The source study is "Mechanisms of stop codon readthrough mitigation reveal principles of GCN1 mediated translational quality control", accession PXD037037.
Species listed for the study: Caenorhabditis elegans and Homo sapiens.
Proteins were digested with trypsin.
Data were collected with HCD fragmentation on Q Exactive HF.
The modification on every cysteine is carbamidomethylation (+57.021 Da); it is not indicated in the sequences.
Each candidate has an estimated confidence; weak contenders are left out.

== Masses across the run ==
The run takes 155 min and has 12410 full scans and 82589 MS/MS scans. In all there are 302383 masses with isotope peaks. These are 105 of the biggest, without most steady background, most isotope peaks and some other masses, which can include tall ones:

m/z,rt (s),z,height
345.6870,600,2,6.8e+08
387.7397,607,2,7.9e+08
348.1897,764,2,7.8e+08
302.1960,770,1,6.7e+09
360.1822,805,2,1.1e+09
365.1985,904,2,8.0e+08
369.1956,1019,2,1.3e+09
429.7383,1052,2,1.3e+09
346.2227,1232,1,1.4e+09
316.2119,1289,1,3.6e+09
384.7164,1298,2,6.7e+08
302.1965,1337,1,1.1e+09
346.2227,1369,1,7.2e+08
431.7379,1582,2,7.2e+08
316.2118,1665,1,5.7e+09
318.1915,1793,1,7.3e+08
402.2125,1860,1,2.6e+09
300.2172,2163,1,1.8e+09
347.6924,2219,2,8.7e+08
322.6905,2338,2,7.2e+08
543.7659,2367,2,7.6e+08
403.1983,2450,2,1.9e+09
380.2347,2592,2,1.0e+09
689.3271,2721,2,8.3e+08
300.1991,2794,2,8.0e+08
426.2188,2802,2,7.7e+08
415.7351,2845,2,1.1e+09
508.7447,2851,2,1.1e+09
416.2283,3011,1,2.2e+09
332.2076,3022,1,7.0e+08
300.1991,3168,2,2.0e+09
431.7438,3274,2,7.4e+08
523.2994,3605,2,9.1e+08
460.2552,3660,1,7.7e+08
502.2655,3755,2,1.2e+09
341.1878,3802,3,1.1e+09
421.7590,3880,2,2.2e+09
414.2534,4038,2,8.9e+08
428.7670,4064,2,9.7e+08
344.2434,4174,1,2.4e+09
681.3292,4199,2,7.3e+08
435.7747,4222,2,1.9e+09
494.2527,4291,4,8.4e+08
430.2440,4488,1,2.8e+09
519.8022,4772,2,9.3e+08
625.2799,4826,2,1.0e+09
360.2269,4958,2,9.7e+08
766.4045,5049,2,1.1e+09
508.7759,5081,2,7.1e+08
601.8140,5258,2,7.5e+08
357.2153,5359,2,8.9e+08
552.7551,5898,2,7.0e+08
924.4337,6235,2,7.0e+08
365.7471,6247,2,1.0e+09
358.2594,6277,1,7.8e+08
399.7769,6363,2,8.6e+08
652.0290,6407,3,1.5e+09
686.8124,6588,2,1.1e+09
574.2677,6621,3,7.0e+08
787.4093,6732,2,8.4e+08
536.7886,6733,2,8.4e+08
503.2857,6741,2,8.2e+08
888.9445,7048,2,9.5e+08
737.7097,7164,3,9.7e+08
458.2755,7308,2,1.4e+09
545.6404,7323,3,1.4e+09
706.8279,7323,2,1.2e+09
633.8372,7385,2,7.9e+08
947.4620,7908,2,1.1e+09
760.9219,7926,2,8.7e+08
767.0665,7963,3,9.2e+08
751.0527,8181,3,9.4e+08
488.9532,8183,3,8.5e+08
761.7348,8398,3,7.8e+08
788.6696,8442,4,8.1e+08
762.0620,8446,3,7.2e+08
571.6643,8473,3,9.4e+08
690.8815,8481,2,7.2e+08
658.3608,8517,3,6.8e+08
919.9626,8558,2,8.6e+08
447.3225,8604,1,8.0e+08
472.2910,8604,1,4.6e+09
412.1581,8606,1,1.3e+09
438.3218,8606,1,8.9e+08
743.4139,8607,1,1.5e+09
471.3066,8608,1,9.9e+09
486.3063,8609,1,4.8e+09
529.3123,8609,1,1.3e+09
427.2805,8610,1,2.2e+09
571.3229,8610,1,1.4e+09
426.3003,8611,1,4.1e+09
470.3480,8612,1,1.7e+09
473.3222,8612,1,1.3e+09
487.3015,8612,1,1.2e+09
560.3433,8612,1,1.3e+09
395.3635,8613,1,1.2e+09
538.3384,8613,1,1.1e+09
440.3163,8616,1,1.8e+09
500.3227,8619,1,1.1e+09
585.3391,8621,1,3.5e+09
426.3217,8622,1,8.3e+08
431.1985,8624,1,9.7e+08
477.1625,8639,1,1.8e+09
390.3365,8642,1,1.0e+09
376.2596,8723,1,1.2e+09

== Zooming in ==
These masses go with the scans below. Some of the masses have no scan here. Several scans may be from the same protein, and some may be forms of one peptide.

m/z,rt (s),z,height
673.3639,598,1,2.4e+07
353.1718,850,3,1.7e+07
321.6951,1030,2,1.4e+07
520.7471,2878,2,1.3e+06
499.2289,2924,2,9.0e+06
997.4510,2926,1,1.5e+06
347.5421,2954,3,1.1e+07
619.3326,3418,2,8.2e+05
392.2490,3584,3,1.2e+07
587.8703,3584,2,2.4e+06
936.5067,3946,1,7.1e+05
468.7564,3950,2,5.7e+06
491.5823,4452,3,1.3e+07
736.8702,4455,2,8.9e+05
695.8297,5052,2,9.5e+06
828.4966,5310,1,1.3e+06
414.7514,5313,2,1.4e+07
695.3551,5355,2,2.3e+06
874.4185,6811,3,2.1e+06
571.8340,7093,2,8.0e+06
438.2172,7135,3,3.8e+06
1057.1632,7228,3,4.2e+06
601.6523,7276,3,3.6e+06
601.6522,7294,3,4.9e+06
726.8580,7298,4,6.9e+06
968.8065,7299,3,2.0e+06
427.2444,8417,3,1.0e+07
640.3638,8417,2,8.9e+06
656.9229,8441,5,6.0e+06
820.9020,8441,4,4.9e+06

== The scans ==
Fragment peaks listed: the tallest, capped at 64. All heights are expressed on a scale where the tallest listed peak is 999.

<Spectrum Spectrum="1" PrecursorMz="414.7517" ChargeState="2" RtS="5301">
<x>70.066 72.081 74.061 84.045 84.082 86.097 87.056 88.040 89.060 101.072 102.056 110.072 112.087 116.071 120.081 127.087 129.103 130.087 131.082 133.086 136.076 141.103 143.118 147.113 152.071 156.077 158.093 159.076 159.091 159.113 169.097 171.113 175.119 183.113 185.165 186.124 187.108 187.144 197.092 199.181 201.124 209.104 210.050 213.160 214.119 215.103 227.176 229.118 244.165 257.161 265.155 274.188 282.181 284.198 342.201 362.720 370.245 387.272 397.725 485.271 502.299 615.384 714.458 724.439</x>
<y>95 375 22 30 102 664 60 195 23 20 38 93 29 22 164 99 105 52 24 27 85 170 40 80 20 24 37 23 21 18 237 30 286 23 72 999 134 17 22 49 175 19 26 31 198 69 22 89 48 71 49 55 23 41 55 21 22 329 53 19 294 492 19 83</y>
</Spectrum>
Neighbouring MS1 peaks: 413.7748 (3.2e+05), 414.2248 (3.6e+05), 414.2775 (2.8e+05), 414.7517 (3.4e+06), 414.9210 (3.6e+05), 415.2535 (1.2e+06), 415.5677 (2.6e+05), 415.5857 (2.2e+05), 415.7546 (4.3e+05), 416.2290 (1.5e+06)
Proposed peptide: NVIDLVR (98%)
Fragment annotation: 72.081 V immonium; 86.097 L/I immonium; 87.056 a1; 88.040 D immonium; 112.087 R-NH3 immonium; 158.093 y1-NH3; 175.119 y1; 185.165 internal VI-CO; 186.124 a2; 197.092 b2-NH3; 201.124 internal ID-CO; 213.160 internal VI; 214.119 b2; 229.118 internal ID; 257.161 y2-NH3; 274.188 y2; 342.201 internal IDL; 370.245 y3-NH3; 387.272 y3; 485.271 y4-NH3; 502.299 y4; 615.384 y5; 714.458 y6

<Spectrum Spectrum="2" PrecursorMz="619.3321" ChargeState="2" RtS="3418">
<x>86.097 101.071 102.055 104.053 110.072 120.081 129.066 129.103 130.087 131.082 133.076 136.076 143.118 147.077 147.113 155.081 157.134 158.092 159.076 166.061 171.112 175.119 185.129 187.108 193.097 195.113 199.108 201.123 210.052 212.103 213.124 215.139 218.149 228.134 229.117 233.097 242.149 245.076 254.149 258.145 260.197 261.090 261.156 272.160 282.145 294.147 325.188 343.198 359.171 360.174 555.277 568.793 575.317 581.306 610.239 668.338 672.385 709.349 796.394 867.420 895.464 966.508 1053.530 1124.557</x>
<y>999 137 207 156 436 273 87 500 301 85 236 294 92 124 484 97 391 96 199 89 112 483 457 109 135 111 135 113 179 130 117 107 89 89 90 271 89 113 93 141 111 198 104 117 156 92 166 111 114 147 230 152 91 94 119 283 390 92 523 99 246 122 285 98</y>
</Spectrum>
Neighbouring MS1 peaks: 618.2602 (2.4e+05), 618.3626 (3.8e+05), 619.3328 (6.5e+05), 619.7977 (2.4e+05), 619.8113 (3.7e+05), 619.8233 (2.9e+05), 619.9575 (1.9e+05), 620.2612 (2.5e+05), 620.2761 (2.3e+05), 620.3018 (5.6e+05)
Proposed peptide: LASAVQSSYGVR (99%)
Fragment annotation: 86.097 L/I immonium; 101.071 Q immonium; 136.076 Y immonium; 157.134 a2; 158.092 y1-NH3; 175.119 y1; 185.129 b2; 254.149 b3-H2O; 258.145 internal SAV; 272.160 b3; 325.188 b4-H2O; 343.198 b4; 581.306 y5; 668.338 y6; 796.394 y7; 895.464 y8; 966.508 y9; 1053.530 y10

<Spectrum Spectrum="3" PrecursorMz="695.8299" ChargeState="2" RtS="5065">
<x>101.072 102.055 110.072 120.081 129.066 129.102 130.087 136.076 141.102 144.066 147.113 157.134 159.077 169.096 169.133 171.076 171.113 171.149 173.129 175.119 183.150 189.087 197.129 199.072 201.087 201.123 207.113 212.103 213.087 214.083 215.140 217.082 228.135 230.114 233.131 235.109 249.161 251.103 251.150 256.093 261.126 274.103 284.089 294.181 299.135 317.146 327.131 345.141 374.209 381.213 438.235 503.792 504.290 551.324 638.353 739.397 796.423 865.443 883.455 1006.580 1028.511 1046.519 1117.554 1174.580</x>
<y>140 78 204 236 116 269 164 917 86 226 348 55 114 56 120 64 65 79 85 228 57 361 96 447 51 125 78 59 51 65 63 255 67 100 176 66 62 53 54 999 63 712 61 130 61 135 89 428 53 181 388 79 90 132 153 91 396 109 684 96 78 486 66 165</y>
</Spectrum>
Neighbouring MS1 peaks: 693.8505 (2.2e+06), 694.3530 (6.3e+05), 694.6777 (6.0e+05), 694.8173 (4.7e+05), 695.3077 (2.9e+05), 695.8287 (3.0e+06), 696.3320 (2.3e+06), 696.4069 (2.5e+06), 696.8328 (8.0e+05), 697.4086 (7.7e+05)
Proposed peptide: DTGAYSGTSLGSFK (99%)
Fragment annotation: 101.072 internal GA-CO; 120.081 F immonium; 129.066 internal GA; 129.102 y1-H2O; 130.087 y1-NH3; 136.076 Y immonium; 147.113 y1; 159.077 internal TG; 171.113 internal LG; 173.129 internal SL-CO; 189.087 a2; 199.072 b2-H2O; 201.123 internal SL; 207.113 internal AY-CO; 212.103 internal TGA-H2O; 217.082 b2; 230.114 internal TGA; 235.109 internal AY; 251.103 internal YS; 256.093 b3-H2O; 274.103 b3; 294.181 y2; 317.146 a4; 327.131 b4-H2O; 345.141 b4; 381.213 y3; 438.235 y4; 551.324 y5; 638.353 y6; 739.397 y7; 796.423 y8; 865.443 y9-H2O; 883.455 y9; 1028.511 y10-H2O; 1046.519 y10; 1117.554 y11; 1174.580 y12

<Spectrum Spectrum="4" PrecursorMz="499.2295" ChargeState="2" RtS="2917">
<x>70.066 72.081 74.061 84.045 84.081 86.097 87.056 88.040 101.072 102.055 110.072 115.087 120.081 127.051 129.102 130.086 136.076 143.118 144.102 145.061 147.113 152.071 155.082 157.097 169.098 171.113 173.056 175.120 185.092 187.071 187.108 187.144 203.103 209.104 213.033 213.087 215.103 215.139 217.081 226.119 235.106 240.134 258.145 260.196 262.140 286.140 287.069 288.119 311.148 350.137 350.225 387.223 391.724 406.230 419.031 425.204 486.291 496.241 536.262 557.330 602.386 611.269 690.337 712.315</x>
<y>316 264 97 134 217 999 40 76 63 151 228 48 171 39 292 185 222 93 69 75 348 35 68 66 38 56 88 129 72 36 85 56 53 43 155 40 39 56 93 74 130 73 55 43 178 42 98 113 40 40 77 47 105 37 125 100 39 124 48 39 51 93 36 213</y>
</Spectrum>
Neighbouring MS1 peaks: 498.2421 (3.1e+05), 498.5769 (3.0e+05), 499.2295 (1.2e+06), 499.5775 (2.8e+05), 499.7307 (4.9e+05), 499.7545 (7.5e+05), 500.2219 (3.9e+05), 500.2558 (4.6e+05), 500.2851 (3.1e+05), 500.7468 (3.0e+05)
Proposed peptide: DGLTDAYDK (99%)
Fragment annotation: 74.061 T immonium; 84.081 K-NH3 immonium; 86.097 L/I immonium; 88.040 a1; 129.102 y1-H2O; 130.086 y1-NH3; 136.076 Y immonium; 145.061 a2; 147.113 y1; 173.056 b2; 258.145 a3; 262.140 y2; 286.140 b3; 288.119 internal TDA; 350.137 internal DAY; 425.204 y3; 496.241 y4; 611.269 y5; 712.315 y6

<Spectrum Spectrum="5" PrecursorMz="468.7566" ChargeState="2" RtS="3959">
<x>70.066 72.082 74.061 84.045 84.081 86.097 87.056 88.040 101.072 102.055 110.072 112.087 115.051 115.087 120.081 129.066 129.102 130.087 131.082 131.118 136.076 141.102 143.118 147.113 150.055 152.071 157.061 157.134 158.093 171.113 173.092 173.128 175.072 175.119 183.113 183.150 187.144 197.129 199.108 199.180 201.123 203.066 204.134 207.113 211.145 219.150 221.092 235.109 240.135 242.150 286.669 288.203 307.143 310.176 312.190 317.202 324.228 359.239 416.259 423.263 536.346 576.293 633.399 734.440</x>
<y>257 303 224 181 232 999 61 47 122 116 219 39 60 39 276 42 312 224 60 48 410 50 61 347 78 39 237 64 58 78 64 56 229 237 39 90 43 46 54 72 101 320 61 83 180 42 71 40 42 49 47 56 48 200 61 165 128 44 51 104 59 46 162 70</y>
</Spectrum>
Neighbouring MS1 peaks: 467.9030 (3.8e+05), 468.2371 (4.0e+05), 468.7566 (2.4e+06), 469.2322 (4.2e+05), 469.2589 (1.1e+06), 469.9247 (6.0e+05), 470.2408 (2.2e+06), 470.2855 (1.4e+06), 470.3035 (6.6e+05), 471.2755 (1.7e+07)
Proposed peptide: SDTPLLYK (98%)
Fragment annotation: 70.066 P immonium; 74.061 T immonium; 84.081 K-NH3 immonium; 86.097 L/I immonium; 88.040 D immonium; 129.102 y1-H2O; 130.087 y1-NH3; 136.076 Y immonium; 147.113 y1; 171.113 internal TP-CO; 175.072 a2; 183.150 internal PL-CO; 199.108 internal TP; 203.066 b2; 211.145 internal PL; 310.176 y2; 312.190 internal TPL; 317.202 y5 2+; 324.228 internal PLL; 423.263 y3; 536.346 y4; 633.399 y5; 734.440 y6

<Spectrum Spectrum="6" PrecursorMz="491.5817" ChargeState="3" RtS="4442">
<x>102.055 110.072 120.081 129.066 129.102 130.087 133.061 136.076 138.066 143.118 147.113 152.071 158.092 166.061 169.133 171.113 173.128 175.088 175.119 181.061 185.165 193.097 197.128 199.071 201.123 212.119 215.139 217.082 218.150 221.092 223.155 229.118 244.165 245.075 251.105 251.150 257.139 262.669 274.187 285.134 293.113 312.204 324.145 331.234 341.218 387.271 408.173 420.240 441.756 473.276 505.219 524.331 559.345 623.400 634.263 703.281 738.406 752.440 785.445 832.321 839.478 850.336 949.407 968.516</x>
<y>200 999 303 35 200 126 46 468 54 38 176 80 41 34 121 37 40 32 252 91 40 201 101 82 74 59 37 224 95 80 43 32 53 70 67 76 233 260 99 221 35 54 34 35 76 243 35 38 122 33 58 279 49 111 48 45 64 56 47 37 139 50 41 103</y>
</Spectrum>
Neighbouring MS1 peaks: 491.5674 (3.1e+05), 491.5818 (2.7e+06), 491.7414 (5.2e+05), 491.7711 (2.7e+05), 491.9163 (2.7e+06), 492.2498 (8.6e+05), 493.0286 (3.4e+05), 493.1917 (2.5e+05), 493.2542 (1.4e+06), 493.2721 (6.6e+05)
Proposed peptide: HFGYESEVHLVR (99%)
Fragment annotation: 102.055 E immonium; 110.072 H immonium; 120.081 F immonium; 136.076 Y immonium; 158.092 y1-NH3; 175.119 y1; 193.097 internal GY-CO; 199.071 internal ES-H2O; 201.123 internal EV-CO; 217.082 internal ES; 221.092 internal GY; 223.155 internal HL-CO; 229.118 internal EV; 251.150 internal HL; 257.139 a2; 262.669 y4 2+; 274.187 y2; 285.134 b2; 293.113 internal YE; 312.204 y5 2+; 324.145 b3-H2O; 387.271 y3; 420.240 y7 2+; 505.219 b4; 524.331 y4; 623.400 y5; 634.263 b5; 703.281 b6-H2O; 752.440 y6; 832.321 b7-H2O; 839.478 y7; 850.336 b7; 949.407 b8; 968.516 y8

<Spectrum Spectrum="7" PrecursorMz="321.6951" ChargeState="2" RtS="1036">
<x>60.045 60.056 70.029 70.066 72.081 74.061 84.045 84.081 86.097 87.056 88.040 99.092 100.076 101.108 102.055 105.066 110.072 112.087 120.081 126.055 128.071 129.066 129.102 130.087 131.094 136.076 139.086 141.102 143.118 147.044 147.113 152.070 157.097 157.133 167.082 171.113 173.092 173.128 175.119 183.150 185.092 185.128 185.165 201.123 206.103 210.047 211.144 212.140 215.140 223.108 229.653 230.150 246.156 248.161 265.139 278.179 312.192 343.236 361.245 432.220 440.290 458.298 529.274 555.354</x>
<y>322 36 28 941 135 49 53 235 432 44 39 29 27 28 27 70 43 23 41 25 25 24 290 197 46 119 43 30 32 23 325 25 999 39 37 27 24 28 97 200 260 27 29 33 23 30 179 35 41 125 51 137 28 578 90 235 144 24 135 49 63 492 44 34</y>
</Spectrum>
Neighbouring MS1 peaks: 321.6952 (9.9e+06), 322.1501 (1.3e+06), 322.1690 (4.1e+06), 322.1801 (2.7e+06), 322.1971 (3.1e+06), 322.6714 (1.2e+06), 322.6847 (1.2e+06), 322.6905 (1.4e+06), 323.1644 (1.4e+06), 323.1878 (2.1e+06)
Proposed peptide: no peptide assigned

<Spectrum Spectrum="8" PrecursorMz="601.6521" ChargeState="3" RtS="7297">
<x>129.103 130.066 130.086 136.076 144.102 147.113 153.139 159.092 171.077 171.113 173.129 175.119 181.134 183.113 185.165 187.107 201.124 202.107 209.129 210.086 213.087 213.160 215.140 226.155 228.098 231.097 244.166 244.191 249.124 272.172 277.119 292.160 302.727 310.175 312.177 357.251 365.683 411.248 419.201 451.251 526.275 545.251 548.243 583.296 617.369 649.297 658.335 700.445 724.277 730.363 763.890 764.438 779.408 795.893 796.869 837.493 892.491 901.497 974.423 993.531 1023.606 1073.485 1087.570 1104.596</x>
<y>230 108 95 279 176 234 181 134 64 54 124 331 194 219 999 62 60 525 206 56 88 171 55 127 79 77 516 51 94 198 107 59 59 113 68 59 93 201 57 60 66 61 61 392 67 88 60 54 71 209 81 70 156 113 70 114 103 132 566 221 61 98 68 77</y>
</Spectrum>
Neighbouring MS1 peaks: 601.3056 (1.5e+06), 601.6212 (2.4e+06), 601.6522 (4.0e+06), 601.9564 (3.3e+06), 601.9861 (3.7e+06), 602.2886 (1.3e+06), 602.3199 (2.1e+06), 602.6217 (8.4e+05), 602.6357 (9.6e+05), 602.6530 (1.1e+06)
Proposed peptide: VIGSTEESVHFLM[Oxidation]LPK (90%)
Fragment annotation: 129.103 y1-H2O; 130.086 y1-NH3; 147.113 y1; 185.165 a2; 213.160 b2; 226.155 y2-H2O; 244.166 y2; 357.251 y3; 451.251 y7 2+; 545.251 internal HFLM[Oxidation]; 617.369 y5; 700.445 y6-CH4SO; 764.438 y6; 795.893 y14 2+; 901.497 y7; 1023.606 y9-CH4SO

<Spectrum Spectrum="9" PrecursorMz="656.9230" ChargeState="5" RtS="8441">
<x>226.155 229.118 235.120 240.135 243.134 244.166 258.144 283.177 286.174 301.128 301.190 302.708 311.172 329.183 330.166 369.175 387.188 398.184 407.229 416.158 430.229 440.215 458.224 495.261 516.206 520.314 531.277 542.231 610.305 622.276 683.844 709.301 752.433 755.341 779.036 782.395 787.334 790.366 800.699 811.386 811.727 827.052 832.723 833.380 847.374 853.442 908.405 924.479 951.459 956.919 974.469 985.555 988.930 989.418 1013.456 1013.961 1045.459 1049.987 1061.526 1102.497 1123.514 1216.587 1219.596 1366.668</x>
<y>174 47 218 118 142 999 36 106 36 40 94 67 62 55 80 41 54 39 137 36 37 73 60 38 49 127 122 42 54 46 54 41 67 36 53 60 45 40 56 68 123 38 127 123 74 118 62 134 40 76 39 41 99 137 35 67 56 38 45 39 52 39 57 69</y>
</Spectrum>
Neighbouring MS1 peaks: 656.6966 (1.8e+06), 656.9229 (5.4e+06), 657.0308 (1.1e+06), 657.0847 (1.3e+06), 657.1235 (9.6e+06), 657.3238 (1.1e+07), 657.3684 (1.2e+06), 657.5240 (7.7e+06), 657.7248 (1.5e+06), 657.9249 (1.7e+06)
Proposed peptide: TIAGSLELPHYSHM[Oxidation]DFVFGTHAAFDLYPK (99%)
Fragment annotation: 226.155 y2-H2O; 229.118 internal DL; 235.120 internal PH; 240.135 internal GSL-H2O; 243.134 internal LE; 244.166 y2; 258.144 internal GSL; 286.174 b3; 301.128 internal HY; 329.183 internal IAGS; 330.166 internal SLE; 387.188 internal GSLE; 407.229 y3; 430.229 b5; 520.314 y4; 531.277 y9 2+; 610.305 y11 2+; 683.844 y12 2+; 782.395 y6; 832.723 y21 3+; 853.442 y7; 908.405 b16 2+; 924.479 y8; 1049.987 y18 2+; 1061.526 y9; 1219.596 y11; 1366.668 y12

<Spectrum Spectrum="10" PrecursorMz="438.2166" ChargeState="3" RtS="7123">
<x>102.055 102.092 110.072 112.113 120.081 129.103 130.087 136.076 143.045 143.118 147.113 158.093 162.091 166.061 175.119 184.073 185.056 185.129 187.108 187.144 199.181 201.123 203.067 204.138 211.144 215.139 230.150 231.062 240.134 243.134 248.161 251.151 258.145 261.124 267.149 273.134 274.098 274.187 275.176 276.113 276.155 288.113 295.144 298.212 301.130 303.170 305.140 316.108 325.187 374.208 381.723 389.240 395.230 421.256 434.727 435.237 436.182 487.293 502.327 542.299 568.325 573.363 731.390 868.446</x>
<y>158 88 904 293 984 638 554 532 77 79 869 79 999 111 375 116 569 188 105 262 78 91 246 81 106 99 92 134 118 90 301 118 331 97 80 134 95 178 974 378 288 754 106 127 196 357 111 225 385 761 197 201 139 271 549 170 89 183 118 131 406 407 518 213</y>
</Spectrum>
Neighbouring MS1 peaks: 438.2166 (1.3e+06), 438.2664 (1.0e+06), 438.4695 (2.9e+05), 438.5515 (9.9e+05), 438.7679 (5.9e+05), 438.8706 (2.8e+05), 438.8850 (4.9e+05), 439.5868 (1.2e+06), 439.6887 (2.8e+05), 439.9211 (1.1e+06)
Proposed peptide: DDTIHYFFVR (99%)
Fragment annotation: 110.072 H immonium; 120.081 F immonium; 136.076 Y immonium; 158.093 y1-NH3; 175.119 y1; 203.067 a2; 231.062 b2; 274.187 y2; 276.155 y4-NH3 2+; 421.256 y3; 434.727 y6 2+; 568.325 y4; 731.390 y5; 868.446 y6

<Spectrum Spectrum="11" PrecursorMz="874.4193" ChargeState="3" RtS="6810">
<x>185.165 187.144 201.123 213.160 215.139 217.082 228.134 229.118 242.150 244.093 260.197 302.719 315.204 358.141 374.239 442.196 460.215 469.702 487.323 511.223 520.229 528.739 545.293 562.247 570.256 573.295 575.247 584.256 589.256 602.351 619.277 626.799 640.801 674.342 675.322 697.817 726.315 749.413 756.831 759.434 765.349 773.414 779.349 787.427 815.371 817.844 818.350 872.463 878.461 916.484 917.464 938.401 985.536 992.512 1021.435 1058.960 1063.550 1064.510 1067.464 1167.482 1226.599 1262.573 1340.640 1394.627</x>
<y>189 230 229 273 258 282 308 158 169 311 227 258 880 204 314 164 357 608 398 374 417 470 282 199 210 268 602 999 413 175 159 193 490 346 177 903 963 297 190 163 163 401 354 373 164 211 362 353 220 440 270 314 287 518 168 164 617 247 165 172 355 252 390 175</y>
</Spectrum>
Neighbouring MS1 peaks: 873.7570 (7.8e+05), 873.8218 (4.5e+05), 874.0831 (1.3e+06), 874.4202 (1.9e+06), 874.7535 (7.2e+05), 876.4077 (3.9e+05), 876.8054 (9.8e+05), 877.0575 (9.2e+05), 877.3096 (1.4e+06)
Proposed peptide: RSTDITIECGEEN[Deamidated]ELVEVTEPAK at M+1 (85%); or something unlisted (15%)
Fragment annotation: 201.123 y2-NH3; 315.204 y3; 442.196 b4-H2O; 460.215 b4; 545.293 y5; 573.295 b5; 674.342 b6; 759.434 a7; 773.414 y7; 787.427 b7; 818.350 b14 2+; 872.463 y8; 916.484 b8; 1262.573 b11; 1340.640 y12-H2O

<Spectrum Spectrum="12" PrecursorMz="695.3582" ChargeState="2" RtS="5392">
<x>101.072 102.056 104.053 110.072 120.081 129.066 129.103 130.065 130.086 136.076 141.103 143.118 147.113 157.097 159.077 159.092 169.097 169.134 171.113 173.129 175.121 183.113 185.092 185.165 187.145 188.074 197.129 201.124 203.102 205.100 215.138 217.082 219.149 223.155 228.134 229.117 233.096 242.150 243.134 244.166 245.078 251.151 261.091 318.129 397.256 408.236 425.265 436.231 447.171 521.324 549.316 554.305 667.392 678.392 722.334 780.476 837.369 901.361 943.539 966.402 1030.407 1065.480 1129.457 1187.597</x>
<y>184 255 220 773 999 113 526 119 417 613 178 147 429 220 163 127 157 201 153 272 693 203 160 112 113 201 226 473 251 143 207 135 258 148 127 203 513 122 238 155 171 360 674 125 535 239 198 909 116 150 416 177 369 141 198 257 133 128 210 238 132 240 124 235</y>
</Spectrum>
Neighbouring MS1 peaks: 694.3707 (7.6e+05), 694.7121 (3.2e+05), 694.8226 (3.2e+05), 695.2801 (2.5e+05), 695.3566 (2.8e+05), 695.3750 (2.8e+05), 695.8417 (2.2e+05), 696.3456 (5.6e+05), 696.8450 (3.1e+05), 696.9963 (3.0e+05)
Proposed peptide: TTDEYILELHR (99%)
Fragment annotation: 102.056 E immonium; 110.072 H immonium; 136.076 Y immonium; 175.121 y1; 185.092 b2-H2O; 203.102 b2; 318.129 b3; 408.236 y3-NH3; 425.265 y3; 447.171 b4; 554.305 y4; 667.392 y5; 780.476 y6; 943.539 y7; 1187.597 y9

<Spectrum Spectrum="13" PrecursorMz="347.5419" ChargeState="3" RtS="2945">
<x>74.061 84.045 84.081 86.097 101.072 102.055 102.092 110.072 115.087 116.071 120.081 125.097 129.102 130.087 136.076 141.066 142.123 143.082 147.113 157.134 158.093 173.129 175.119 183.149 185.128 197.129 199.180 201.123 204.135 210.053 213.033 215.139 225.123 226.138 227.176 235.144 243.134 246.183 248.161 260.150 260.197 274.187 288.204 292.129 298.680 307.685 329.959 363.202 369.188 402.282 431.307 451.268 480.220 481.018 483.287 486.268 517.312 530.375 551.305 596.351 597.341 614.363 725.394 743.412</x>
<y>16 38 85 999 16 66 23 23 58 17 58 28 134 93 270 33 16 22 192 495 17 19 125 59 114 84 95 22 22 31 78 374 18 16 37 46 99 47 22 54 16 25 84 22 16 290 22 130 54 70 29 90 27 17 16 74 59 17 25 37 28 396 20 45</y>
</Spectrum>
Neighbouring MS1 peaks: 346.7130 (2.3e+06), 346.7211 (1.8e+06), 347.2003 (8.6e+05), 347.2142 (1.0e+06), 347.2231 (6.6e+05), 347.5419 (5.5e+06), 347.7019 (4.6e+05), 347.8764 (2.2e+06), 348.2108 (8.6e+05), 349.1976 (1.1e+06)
Proposed peptide: ALLEPDRVK (99%)
Fragment annotation: 74.061 y1 2+; 84.045 E-H2O immonium; 84.081 K-NH3 immonium; 86.097 L/I immonium; 102.055 E immonium; 129.102 y1-H2O; 130.087 y1-NH3; 147.113 y1; 157.134 a2; 185.128 b2; 199.180 internal LL-CO; 215.139 internal LE-CO; 225.123 internal LE-H2O; 227.176 internal LL; 243.134 internal LE; 246.183 y2; 298.680 y5-H2O 2+; 307.685 y5 2+; 363.202 y6-H2O 2+; 369.188 internal PDR; 402.282 y3; 517.312 y4; 596.351 y5-H2O; 597.341 y5-NH3; 614.363 y5; 725.394 y6-H2O; 743.412 y6

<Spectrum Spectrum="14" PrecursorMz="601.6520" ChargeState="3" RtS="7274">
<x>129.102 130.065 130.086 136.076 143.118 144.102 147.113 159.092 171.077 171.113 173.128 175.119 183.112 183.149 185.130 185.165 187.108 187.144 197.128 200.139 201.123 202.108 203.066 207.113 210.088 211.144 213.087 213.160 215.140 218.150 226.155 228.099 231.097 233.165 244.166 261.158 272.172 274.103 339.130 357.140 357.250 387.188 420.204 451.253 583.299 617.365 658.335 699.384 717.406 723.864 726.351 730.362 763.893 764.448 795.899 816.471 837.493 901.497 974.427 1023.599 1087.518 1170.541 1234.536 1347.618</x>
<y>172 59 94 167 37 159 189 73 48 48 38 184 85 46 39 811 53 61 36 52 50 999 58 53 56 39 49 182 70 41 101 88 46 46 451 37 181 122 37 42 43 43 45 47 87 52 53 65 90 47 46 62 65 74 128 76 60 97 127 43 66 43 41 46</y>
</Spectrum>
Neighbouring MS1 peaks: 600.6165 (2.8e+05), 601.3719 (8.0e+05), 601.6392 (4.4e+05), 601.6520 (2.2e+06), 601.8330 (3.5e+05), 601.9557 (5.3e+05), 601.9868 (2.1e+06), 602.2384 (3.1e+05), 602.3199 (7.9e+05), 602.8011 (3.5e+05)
The same precursor as scan 8 and at about the same time. The peaks in common include scan 8's b2, y1, y2, y3, y5, y7, y7 2+ and y14 2+.
Proposed peptide: VIGSTEESVHFLM[Oxidation]LPK (90%)
Fragment annotation: 129.102 y1-H2O; 130.086 y1-NH3; 147.113 y1; 185.165 a2; 213.160 b2; 226.155 y2-H2O; 244.166 y2; 357.250 y3; 451.253 y7 2+; 617.365 y5; 763.893 y14-CH4SO 2+; 795.899 y14 2+; 901.497 y7; 1023.599 y9-CH4SO

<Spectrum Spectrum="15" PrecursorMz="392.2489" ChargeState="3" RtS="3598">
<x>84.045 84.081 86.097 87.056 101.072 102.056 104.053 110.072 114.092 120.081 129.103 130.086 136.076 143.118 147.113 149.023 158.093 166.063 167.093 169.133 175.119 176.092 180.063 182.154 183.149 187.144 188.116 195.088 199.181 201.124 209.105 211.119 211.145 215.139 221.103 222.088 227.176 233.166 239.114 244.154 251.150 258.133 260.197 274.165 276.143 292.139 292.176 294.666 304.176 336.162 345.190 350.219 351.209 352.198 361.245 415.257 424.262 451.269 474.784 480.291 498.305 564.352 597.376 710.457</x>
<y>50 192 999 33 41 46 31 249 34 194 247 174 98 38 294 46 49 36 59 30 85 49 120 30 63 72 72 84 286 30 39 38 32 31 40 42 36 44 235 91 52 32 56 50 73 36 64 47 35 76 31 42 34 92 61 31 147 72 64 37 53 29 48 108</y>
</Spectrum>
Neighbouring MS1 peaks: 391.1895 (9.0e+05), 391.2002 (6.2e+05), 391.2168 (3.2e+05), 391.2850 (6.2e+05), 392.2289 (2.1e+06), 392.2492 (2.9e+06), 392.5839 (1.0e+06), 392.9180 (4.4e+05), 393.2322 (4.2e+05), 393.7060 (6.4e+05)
Proposed peptide: LITHLVHTLK (99%)
Fragment annotation: 84.081 K-NH3 immonium; 86.097 L/I immonium; 110.072 H immonium; 129.103 y1-H2O; 130.086 y1-NH3; 147.113 y1; 187.144 internal IT-CO; 199.181 a2; 211.119 internal TH-CO; 215.139 internal IT; 221.103 internal TH-H2O; 227.176 b2; 239.114 internal TH; 251.150 internal HL; 260.197 y2; 350.219 internal HLV; 352.198 internal ITH; 361.245 y3; 415.257 y7-H2O 2+; 424.262 y7 2+; 451.269 internal THLV; 474.784 y8 2+; 480.291 y4-H2O; 498.305 y4; 597.376 y5; 710.457 y6

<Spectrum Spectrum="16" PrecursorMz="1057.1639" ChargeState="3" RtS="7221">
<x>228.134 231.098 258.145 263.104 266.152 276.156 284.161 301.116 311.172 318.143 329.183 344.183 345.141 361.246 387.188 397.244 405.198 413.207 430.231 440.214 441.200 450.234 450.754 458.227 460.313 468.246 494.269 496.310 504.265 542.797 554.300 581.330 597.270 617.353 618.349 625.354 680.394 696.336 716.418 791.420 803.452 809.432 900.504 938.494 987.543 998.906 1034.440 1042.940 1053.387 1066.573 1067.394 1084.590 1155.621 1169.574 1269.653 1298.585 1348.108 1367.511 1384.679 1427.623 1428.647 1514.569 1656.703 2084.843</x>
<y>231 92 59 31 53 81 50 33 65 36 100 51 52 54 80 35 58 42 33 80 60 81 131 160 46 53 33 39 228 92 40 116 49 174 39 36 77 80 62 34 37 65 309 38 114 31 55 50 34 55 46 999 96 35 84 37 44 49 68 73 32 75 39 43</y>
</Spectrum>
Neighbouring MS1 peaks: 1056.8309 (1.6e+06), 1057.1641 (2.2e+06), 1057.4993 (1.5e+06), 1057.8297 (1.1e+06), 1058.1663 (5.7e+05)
Proposed peptide: LNTELFDAQHEENNEDNAPSPSVIVEEK at M+1 (99%)
Fragment annotation: 228.134 b2; 231.098 internal TE; 258.145 y2-H2O; 263.104 internal FD; 266.152 internal PSV-H2O; 276.156 y2; 284.161 internal PSV; 301.116 internal DNA; 311.172 b3-H2O; 329.183 b3; 344.183 internal TEL; 345.141 internal NTE; 387.188 y3-H2O; 397.244 internal PSVI; 405.198 y3; 430.231 a4; 440.214 b4-H2O; 441.200 b4-NH3; 450.754 y8 2+; 458.227 b4; 468.246 internal PSPSV; 494.269 y9 2+; 496.310 internal PSVIV; 504.265 y4; 542.797 y10 2+; 581.330 internal PSPSVI; 617.353 y5; 625.354 internal PSVIVE; 716.418 y6; 803.452 y7; 900.504 y8; 987.543 y9; 998.906 b17-NH3 2+; 1034.440 b18-NH3 2+; 1042.940 b18 2+; 1066.573 y10-H2O; 1084.590 y10; 1155.621 y11; 1169.574 b10; 1269.653 y12; 1298.585 b11; 1384.679 y13; 1427.623 b12; 2084.843 b18

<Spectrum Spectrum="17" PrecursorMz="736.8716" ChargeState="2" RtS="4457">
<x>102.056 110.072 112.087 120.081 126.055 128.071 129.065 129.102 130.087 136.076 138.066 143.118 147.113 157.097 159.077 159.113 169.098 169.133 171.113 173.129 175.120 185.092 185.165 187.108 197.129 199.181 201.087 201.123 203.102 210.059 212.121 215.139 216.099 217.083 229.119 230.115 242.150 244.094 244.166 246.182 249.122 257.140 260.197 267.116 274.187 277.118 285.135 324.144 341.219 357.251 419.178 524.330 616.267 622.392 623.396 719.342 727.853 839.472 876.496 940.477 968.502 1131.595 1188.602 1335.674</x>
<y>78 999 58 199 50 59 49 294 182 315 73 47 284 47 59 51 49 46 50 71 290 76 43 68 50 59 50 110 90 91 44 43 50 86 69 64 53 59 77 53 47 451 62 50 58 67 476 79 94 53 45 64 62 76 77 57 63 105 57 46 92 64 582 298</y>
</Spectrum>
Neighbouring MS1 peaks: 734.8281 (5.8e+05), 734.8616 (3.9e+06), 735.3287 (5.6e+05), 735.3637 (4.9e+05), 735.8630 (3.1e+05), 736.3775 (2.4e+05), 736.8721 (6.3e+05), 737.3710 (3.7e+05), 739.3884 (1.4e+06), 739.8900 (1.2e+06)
The same neutral mass as scan 6, at another charge and at about the same time. The peaks in common include that scan's b2, y1, y2, y4, y5, y7 and y8.
Proposed peptide: HFGYESEVHLVR (99%)
Fragment annotation: 102.056 E immonium; 110.072 H immonium; 112.087 R-NH3 immonium; 120.081 F immonium; 136.076 Y immonium; 175.120 y1; 201.123 internal EV-CO; 217.083 internal ES; 229.119 internal EV; 257.140 a2; 274.187 y2; 285.135 b2; 324.144 b3-H2O; 524.330 y4; 623.396 y5; 727.853 prec-H2O 2+; 839.472 y7; 968.502 y8; 1131.595 y9; 1188.602 y10; 1335.674 y11

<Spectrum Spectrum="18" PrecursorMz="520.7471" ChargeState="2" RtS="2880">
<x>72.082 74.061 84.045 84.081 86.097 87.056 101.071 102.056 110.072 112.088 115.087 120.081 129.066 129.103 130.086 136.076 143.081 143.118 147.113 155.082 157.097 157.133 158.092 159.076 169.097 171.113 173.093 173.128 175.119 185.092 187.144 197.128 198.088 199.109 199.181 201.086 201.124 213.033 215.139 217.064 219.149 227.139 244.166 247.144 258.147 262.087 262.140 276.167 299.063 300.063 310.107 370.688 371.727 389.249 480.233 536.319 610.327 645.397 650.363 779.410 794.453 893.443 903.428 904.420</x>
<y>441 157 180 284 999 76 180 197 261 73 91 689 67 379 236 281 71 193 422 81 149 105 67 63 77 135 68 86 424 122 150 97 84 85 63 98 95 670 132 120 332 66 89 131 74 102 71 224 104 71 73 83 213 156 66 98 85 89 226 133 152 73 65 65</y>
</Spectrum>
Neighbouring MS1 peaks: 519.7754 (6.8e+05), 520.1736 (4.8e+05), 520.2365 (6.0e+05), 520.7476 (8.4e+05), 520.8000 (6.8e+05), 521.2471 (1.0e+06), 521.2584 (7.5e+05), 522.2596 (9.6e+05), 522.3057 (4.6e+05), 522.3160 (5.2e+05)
Proposed peptide: M[Oxidation]NENFITR (99%)
Fragment annotation: 74.061 T immonium; 84.045 E-H2O immonium; 86.097 L/I immonium; 87.056 N immonium; 102.056 E immonium; 112.088 R-NH3 immonium; 120.081 F immonium; 158.092 y1-NH3; 175.119 y1; 198.088 b2-CH4SO; 262.087 b2; 276.167 y2; 389.249 y3; 536.319 y4; 650.363 y5; 779.410 y6; 893.443 y7

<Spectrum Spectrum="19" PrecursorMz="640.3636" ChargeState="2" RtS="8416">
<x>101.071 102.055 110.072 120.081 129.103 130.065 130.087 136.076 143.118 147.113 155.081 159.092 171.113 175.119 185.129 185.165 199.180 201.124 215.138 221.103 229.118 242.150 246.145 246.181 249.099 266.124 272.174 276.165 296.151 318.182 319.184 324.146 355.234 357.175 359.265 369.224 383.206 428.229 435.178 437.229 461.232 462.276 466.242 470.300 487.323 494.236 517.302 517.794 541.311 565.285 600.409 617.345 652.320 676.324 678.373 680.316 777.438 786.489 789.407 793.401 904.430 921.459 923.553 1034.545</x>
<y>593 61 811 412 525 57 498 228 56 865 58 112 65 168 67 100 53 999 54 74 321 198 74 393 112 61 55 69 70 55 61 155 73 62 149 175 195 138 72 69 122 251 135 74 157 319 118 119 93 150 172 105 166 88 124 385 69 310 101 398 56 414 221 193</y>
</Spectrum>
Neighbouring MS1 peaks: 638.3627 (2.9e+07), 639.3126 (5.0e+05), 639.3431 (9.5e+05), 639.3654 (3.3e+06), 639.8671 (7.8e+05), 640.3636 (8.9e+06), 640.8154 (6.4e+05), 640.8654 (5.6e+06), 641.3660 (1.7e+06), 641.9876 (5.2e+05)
Proposed peptide: DLQHWIQLVK (99%)
Fragment annotation: 101.071 Q immonium; 110.072 H immonium; 129.103 y1-H2O; 130.087 y1-NH3; 147.113 y1; 159.092 W immonium; 201.124 a2; 229.118 b2; 242.150 internal LQ; 246.181 y2; 266.124 internal QH; 296.151 internal HW-CO; 324.146 internal HW; 355.234 internal IQL; 357.175 b3; 359.265 y3; 428.229 internal WIQ; 437.229 internal HWI; 461.232 b7 2+; 462.276 y7 2+; 466.242 a4; 470.300 y4-NH3; 487.323 y4; 494.236 b4; 517.794 y8-NH3 2+; 541.311 internal WIQL; 565.285 internal LQHW; 600.409 y5; 652.320 a5; 680.316 b5; 786.489 y6; 793.401 b6; 904.430 b7-NH3; 921.459 b7; 923.553 y7; 1034.545 b8

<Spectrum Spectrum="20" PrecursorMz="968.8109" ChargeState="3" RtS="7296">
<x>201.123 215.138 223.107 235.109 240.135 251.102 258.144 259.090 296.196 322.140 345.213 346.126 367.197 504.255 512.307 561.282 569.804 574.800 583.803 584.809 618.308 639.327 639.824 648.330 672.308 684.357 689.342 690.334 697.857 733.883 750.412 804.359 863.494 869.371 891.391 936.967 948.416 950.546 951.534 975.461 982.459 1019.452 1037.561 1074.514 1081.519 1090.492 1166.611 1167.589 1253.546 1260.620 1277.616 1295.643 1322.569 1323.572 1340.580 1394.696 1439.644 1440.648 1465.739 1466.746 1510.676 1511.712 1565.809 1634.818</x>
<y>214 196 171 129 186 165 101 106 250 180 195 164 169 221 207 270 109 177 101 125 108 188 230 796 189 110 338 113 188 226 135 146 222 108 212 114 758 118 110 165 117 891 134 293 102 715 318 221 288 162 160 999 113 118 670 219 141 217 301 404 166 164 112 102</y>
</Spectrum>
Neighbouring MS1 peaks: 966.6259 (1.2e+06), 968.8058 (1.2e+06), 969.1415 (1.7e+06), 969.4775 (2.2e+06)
Proposed peptide: LTVLGHELSSEEVAVSYAAGSDQGHGYK (99%)
Fragment annotation: 201.123 internal TV; 215.138 b2; 223.107 internal SY-CO; 235.109 internal YA; 240.135 internal AVS-H2O; 251.102 internal SY; 258.144 internal AVS; 259.090 internal EE; 296.196 b3-H2O; 322.140 internal SYA; 346.126 internal SEE; 367.197 y3; 504.255 y4; 561.282 y5; 574.800 b11-H2O 2+; 583.803 b11 2+; 639.327 b12-H2O 2+; 639.824 b12-H2O 2+ 13C; 648.330 b12 2+; 672.308 y6-NH3; 689.342 y6; 697.857 b13 2+; 750.412 b7; 804.359 y7; 863.494 b8; 891.391 y8; 948.416 y9; 1019.452 y10; 1037.561 b10; 1090.492 y11; 1166.611 b11; 1253.546 y12; 1260.620 b25-H2O 2+; 1277.616 b12-H2O; 1295.643 b12; 1322.569 y13-H2O; 1323.572 y13-NH3; 1340.580 y13; 1394.696 b13; 1439.644 y14; 1440.648 y14 13C; 1465.739 b14; 1466.746 b14 13C; 1510.676 y15

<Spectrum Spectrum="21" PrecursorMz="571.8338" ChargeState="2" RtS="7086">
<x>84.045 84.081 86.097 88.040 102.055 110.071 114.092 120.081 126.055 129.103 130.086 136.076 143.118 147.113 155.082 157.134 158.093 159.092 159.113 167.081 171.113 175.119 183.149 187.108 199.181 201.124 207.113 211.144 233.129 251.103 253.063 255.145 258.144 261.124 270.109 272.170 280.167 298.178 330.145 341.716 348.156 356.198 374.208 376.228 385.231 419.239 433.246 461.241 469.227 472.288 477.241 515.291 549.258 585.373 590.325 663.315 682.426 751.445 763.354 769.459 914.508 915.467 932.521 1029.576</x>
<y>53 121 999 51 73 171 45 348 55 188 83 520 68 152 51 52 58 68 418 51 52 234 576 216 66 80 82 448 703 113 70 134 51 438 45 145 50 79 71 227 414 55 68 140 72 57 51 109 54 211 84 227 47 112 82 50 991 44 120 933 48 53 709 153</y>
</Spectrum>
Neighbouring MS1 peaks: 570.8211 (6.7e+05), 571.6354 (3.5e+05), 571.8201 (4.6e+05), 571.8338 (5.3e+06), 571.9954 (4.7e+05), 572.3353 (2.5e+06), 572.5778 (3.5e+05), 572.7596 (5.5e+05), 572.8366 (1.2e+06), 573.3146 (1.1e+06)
Proposed peptide: LPYSPLSIPR (99%)
Fragment annotation: 86.097 L/I immonium; 136.076 Y immonium; 158.093 y1-NH3; 175.119 y1; 183.149 a2; 201.124 internal LS; 211.144 b2; 233.129 internal PY-CO; 251.103 internal YS; 255.145 y2-NH3; 261.124 internal PY; 272.170 y2; 280.167 internal SPL-H2O; 298.178 internal SPL; 330.145 internal PYS-H2O; 341.716 y6 2+; 348.156 internal PYS; 356.198 b3-H2O; 374.208 b3; 376.228 y7-H2O 2+; 385.231 y7 2+; 433.246 a4; 461.241 b4; 472.288 y4; 515.291 y9 2+; 585.373 y5; 682.426 y6; 751.445 y7-H2O; 769.459 y7; 914.508 y8-H2O; 932.521 y8; 1029.576 y9

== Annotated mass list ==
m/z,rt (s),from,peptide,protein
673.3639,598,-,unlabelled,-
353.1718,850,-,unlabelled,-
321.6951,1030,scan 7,unlabelled,-
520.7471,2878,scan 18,M[Oxidation]NENFITR,pkc-2
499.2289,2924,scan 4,DGLTDAYDK,kat-1
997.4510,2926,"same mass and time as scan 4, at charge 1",DGLTDAYDK,kat-1
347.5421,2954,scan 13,ALLEPDRVK,Glucosidase 2 subunit beta (G5EC87)
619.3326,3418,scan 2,LASAVQSSYGVR,pkhm-2
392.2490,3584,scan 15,LITHLVHTLK,kat-1
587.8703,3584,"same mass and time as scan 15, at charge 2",LITHLVHTLK,kat-1
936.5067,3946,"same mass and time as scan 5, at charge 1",SDTPLLYK,iars-1 (or a close relative)
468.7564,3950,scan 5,SDTPLLYK,iars-1 (or a close relative)
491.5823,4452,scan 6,HFGYESEVHLVR,lipl-7
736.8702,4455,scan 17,HFGYESEVHLVR,lipl-7
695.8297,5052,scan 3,DTGAYSGTSLGSFK,Glucosidase 2 subunit beta (G5EC87)
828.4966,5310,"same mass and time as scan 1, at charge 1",NVIDLVR,iars-1
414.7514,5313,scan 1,NVIDLVR,iars-1
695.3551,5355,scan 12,TTDEYILELHR,lipl-7
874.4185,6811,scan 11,RSTDITIECGEEN[Deamidated]ELVEVTEPAK at M+1,Glucosidase 2 subunit beta (G5EC87)
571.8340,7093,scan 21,LPYSPLSIPR,lipl-7
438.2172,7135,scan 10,DDTIHYFFVR,pkhm-2
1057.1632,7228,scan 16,LNTELFDAQHEENNEDNAPSPSVIVEEK at M+1,pkhm-2
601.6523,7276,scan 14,VIGSTEESVHFLM[Oxidation]LPK,iars-1
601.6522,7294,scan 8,VIGSTEESVHFLM[Oxidation]LPK,iars-1
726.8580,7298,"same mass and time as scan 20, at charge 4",LTVLGHELSSEEVAVSYAAGSDQGHGYK,iars-1
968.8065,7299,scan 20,LTVLGHELSSEEVAVSYAAGSDQGHGYK,iars-1
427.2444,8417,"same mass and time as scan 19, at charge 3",DLQHWIQLVK,lipl-7
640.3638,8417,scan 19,DLQHWIQLVK,lipl-7
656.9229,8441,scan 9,TIAGSLELPHYSHM[Oxidation]DFVFGTHAAFDLYPK,lipl-7
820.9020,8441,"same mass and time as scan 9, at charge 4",TIAGSLELPHYSHM[Oxidation]DFVFGTHAAFDLYPK,lipl-7

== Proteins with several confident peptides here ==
- Scans 1, 5, 8, 14 and 20: 4 peptides of Isoleucine--tRNA ligase, cytoplasmic (iars-1, Q21926). These scans cover residues 404-411, 786-801, 820-826 and 927-954 of its 1141 residues. 1 of the peptides could also come from a close relative.
- Scans 2, 10 and 16: 3 peptides of PH domain-containing protein (pkhm-2, A0A8S4QCL7). These scans cover residues 238-265, 685-694 and 702-713 of its 743 residues.
- Scans 3, 11 and 13: 3 peptides of Glucosidase 2 subunit beta (CELE_ZK1307.8, G5EC87). These scans cover residues 176-184, 420-433 and 460-482 of its 507 residues.
- Scans 4 and 15: 2 peptides of Acetyl-CoA acetyltransferase homolog, mitochondrial (kat-1, Q22100). These scans cover residues 164-172 and 374-383 of its 407 residues.
- Scans 6, 9, 12, 17, 19 and 21: 5 peptides of Lipase (lipl-7, O17766). These scans cover residues 35-57, 224-233, 286-295 and 357-385 of its 409 residues.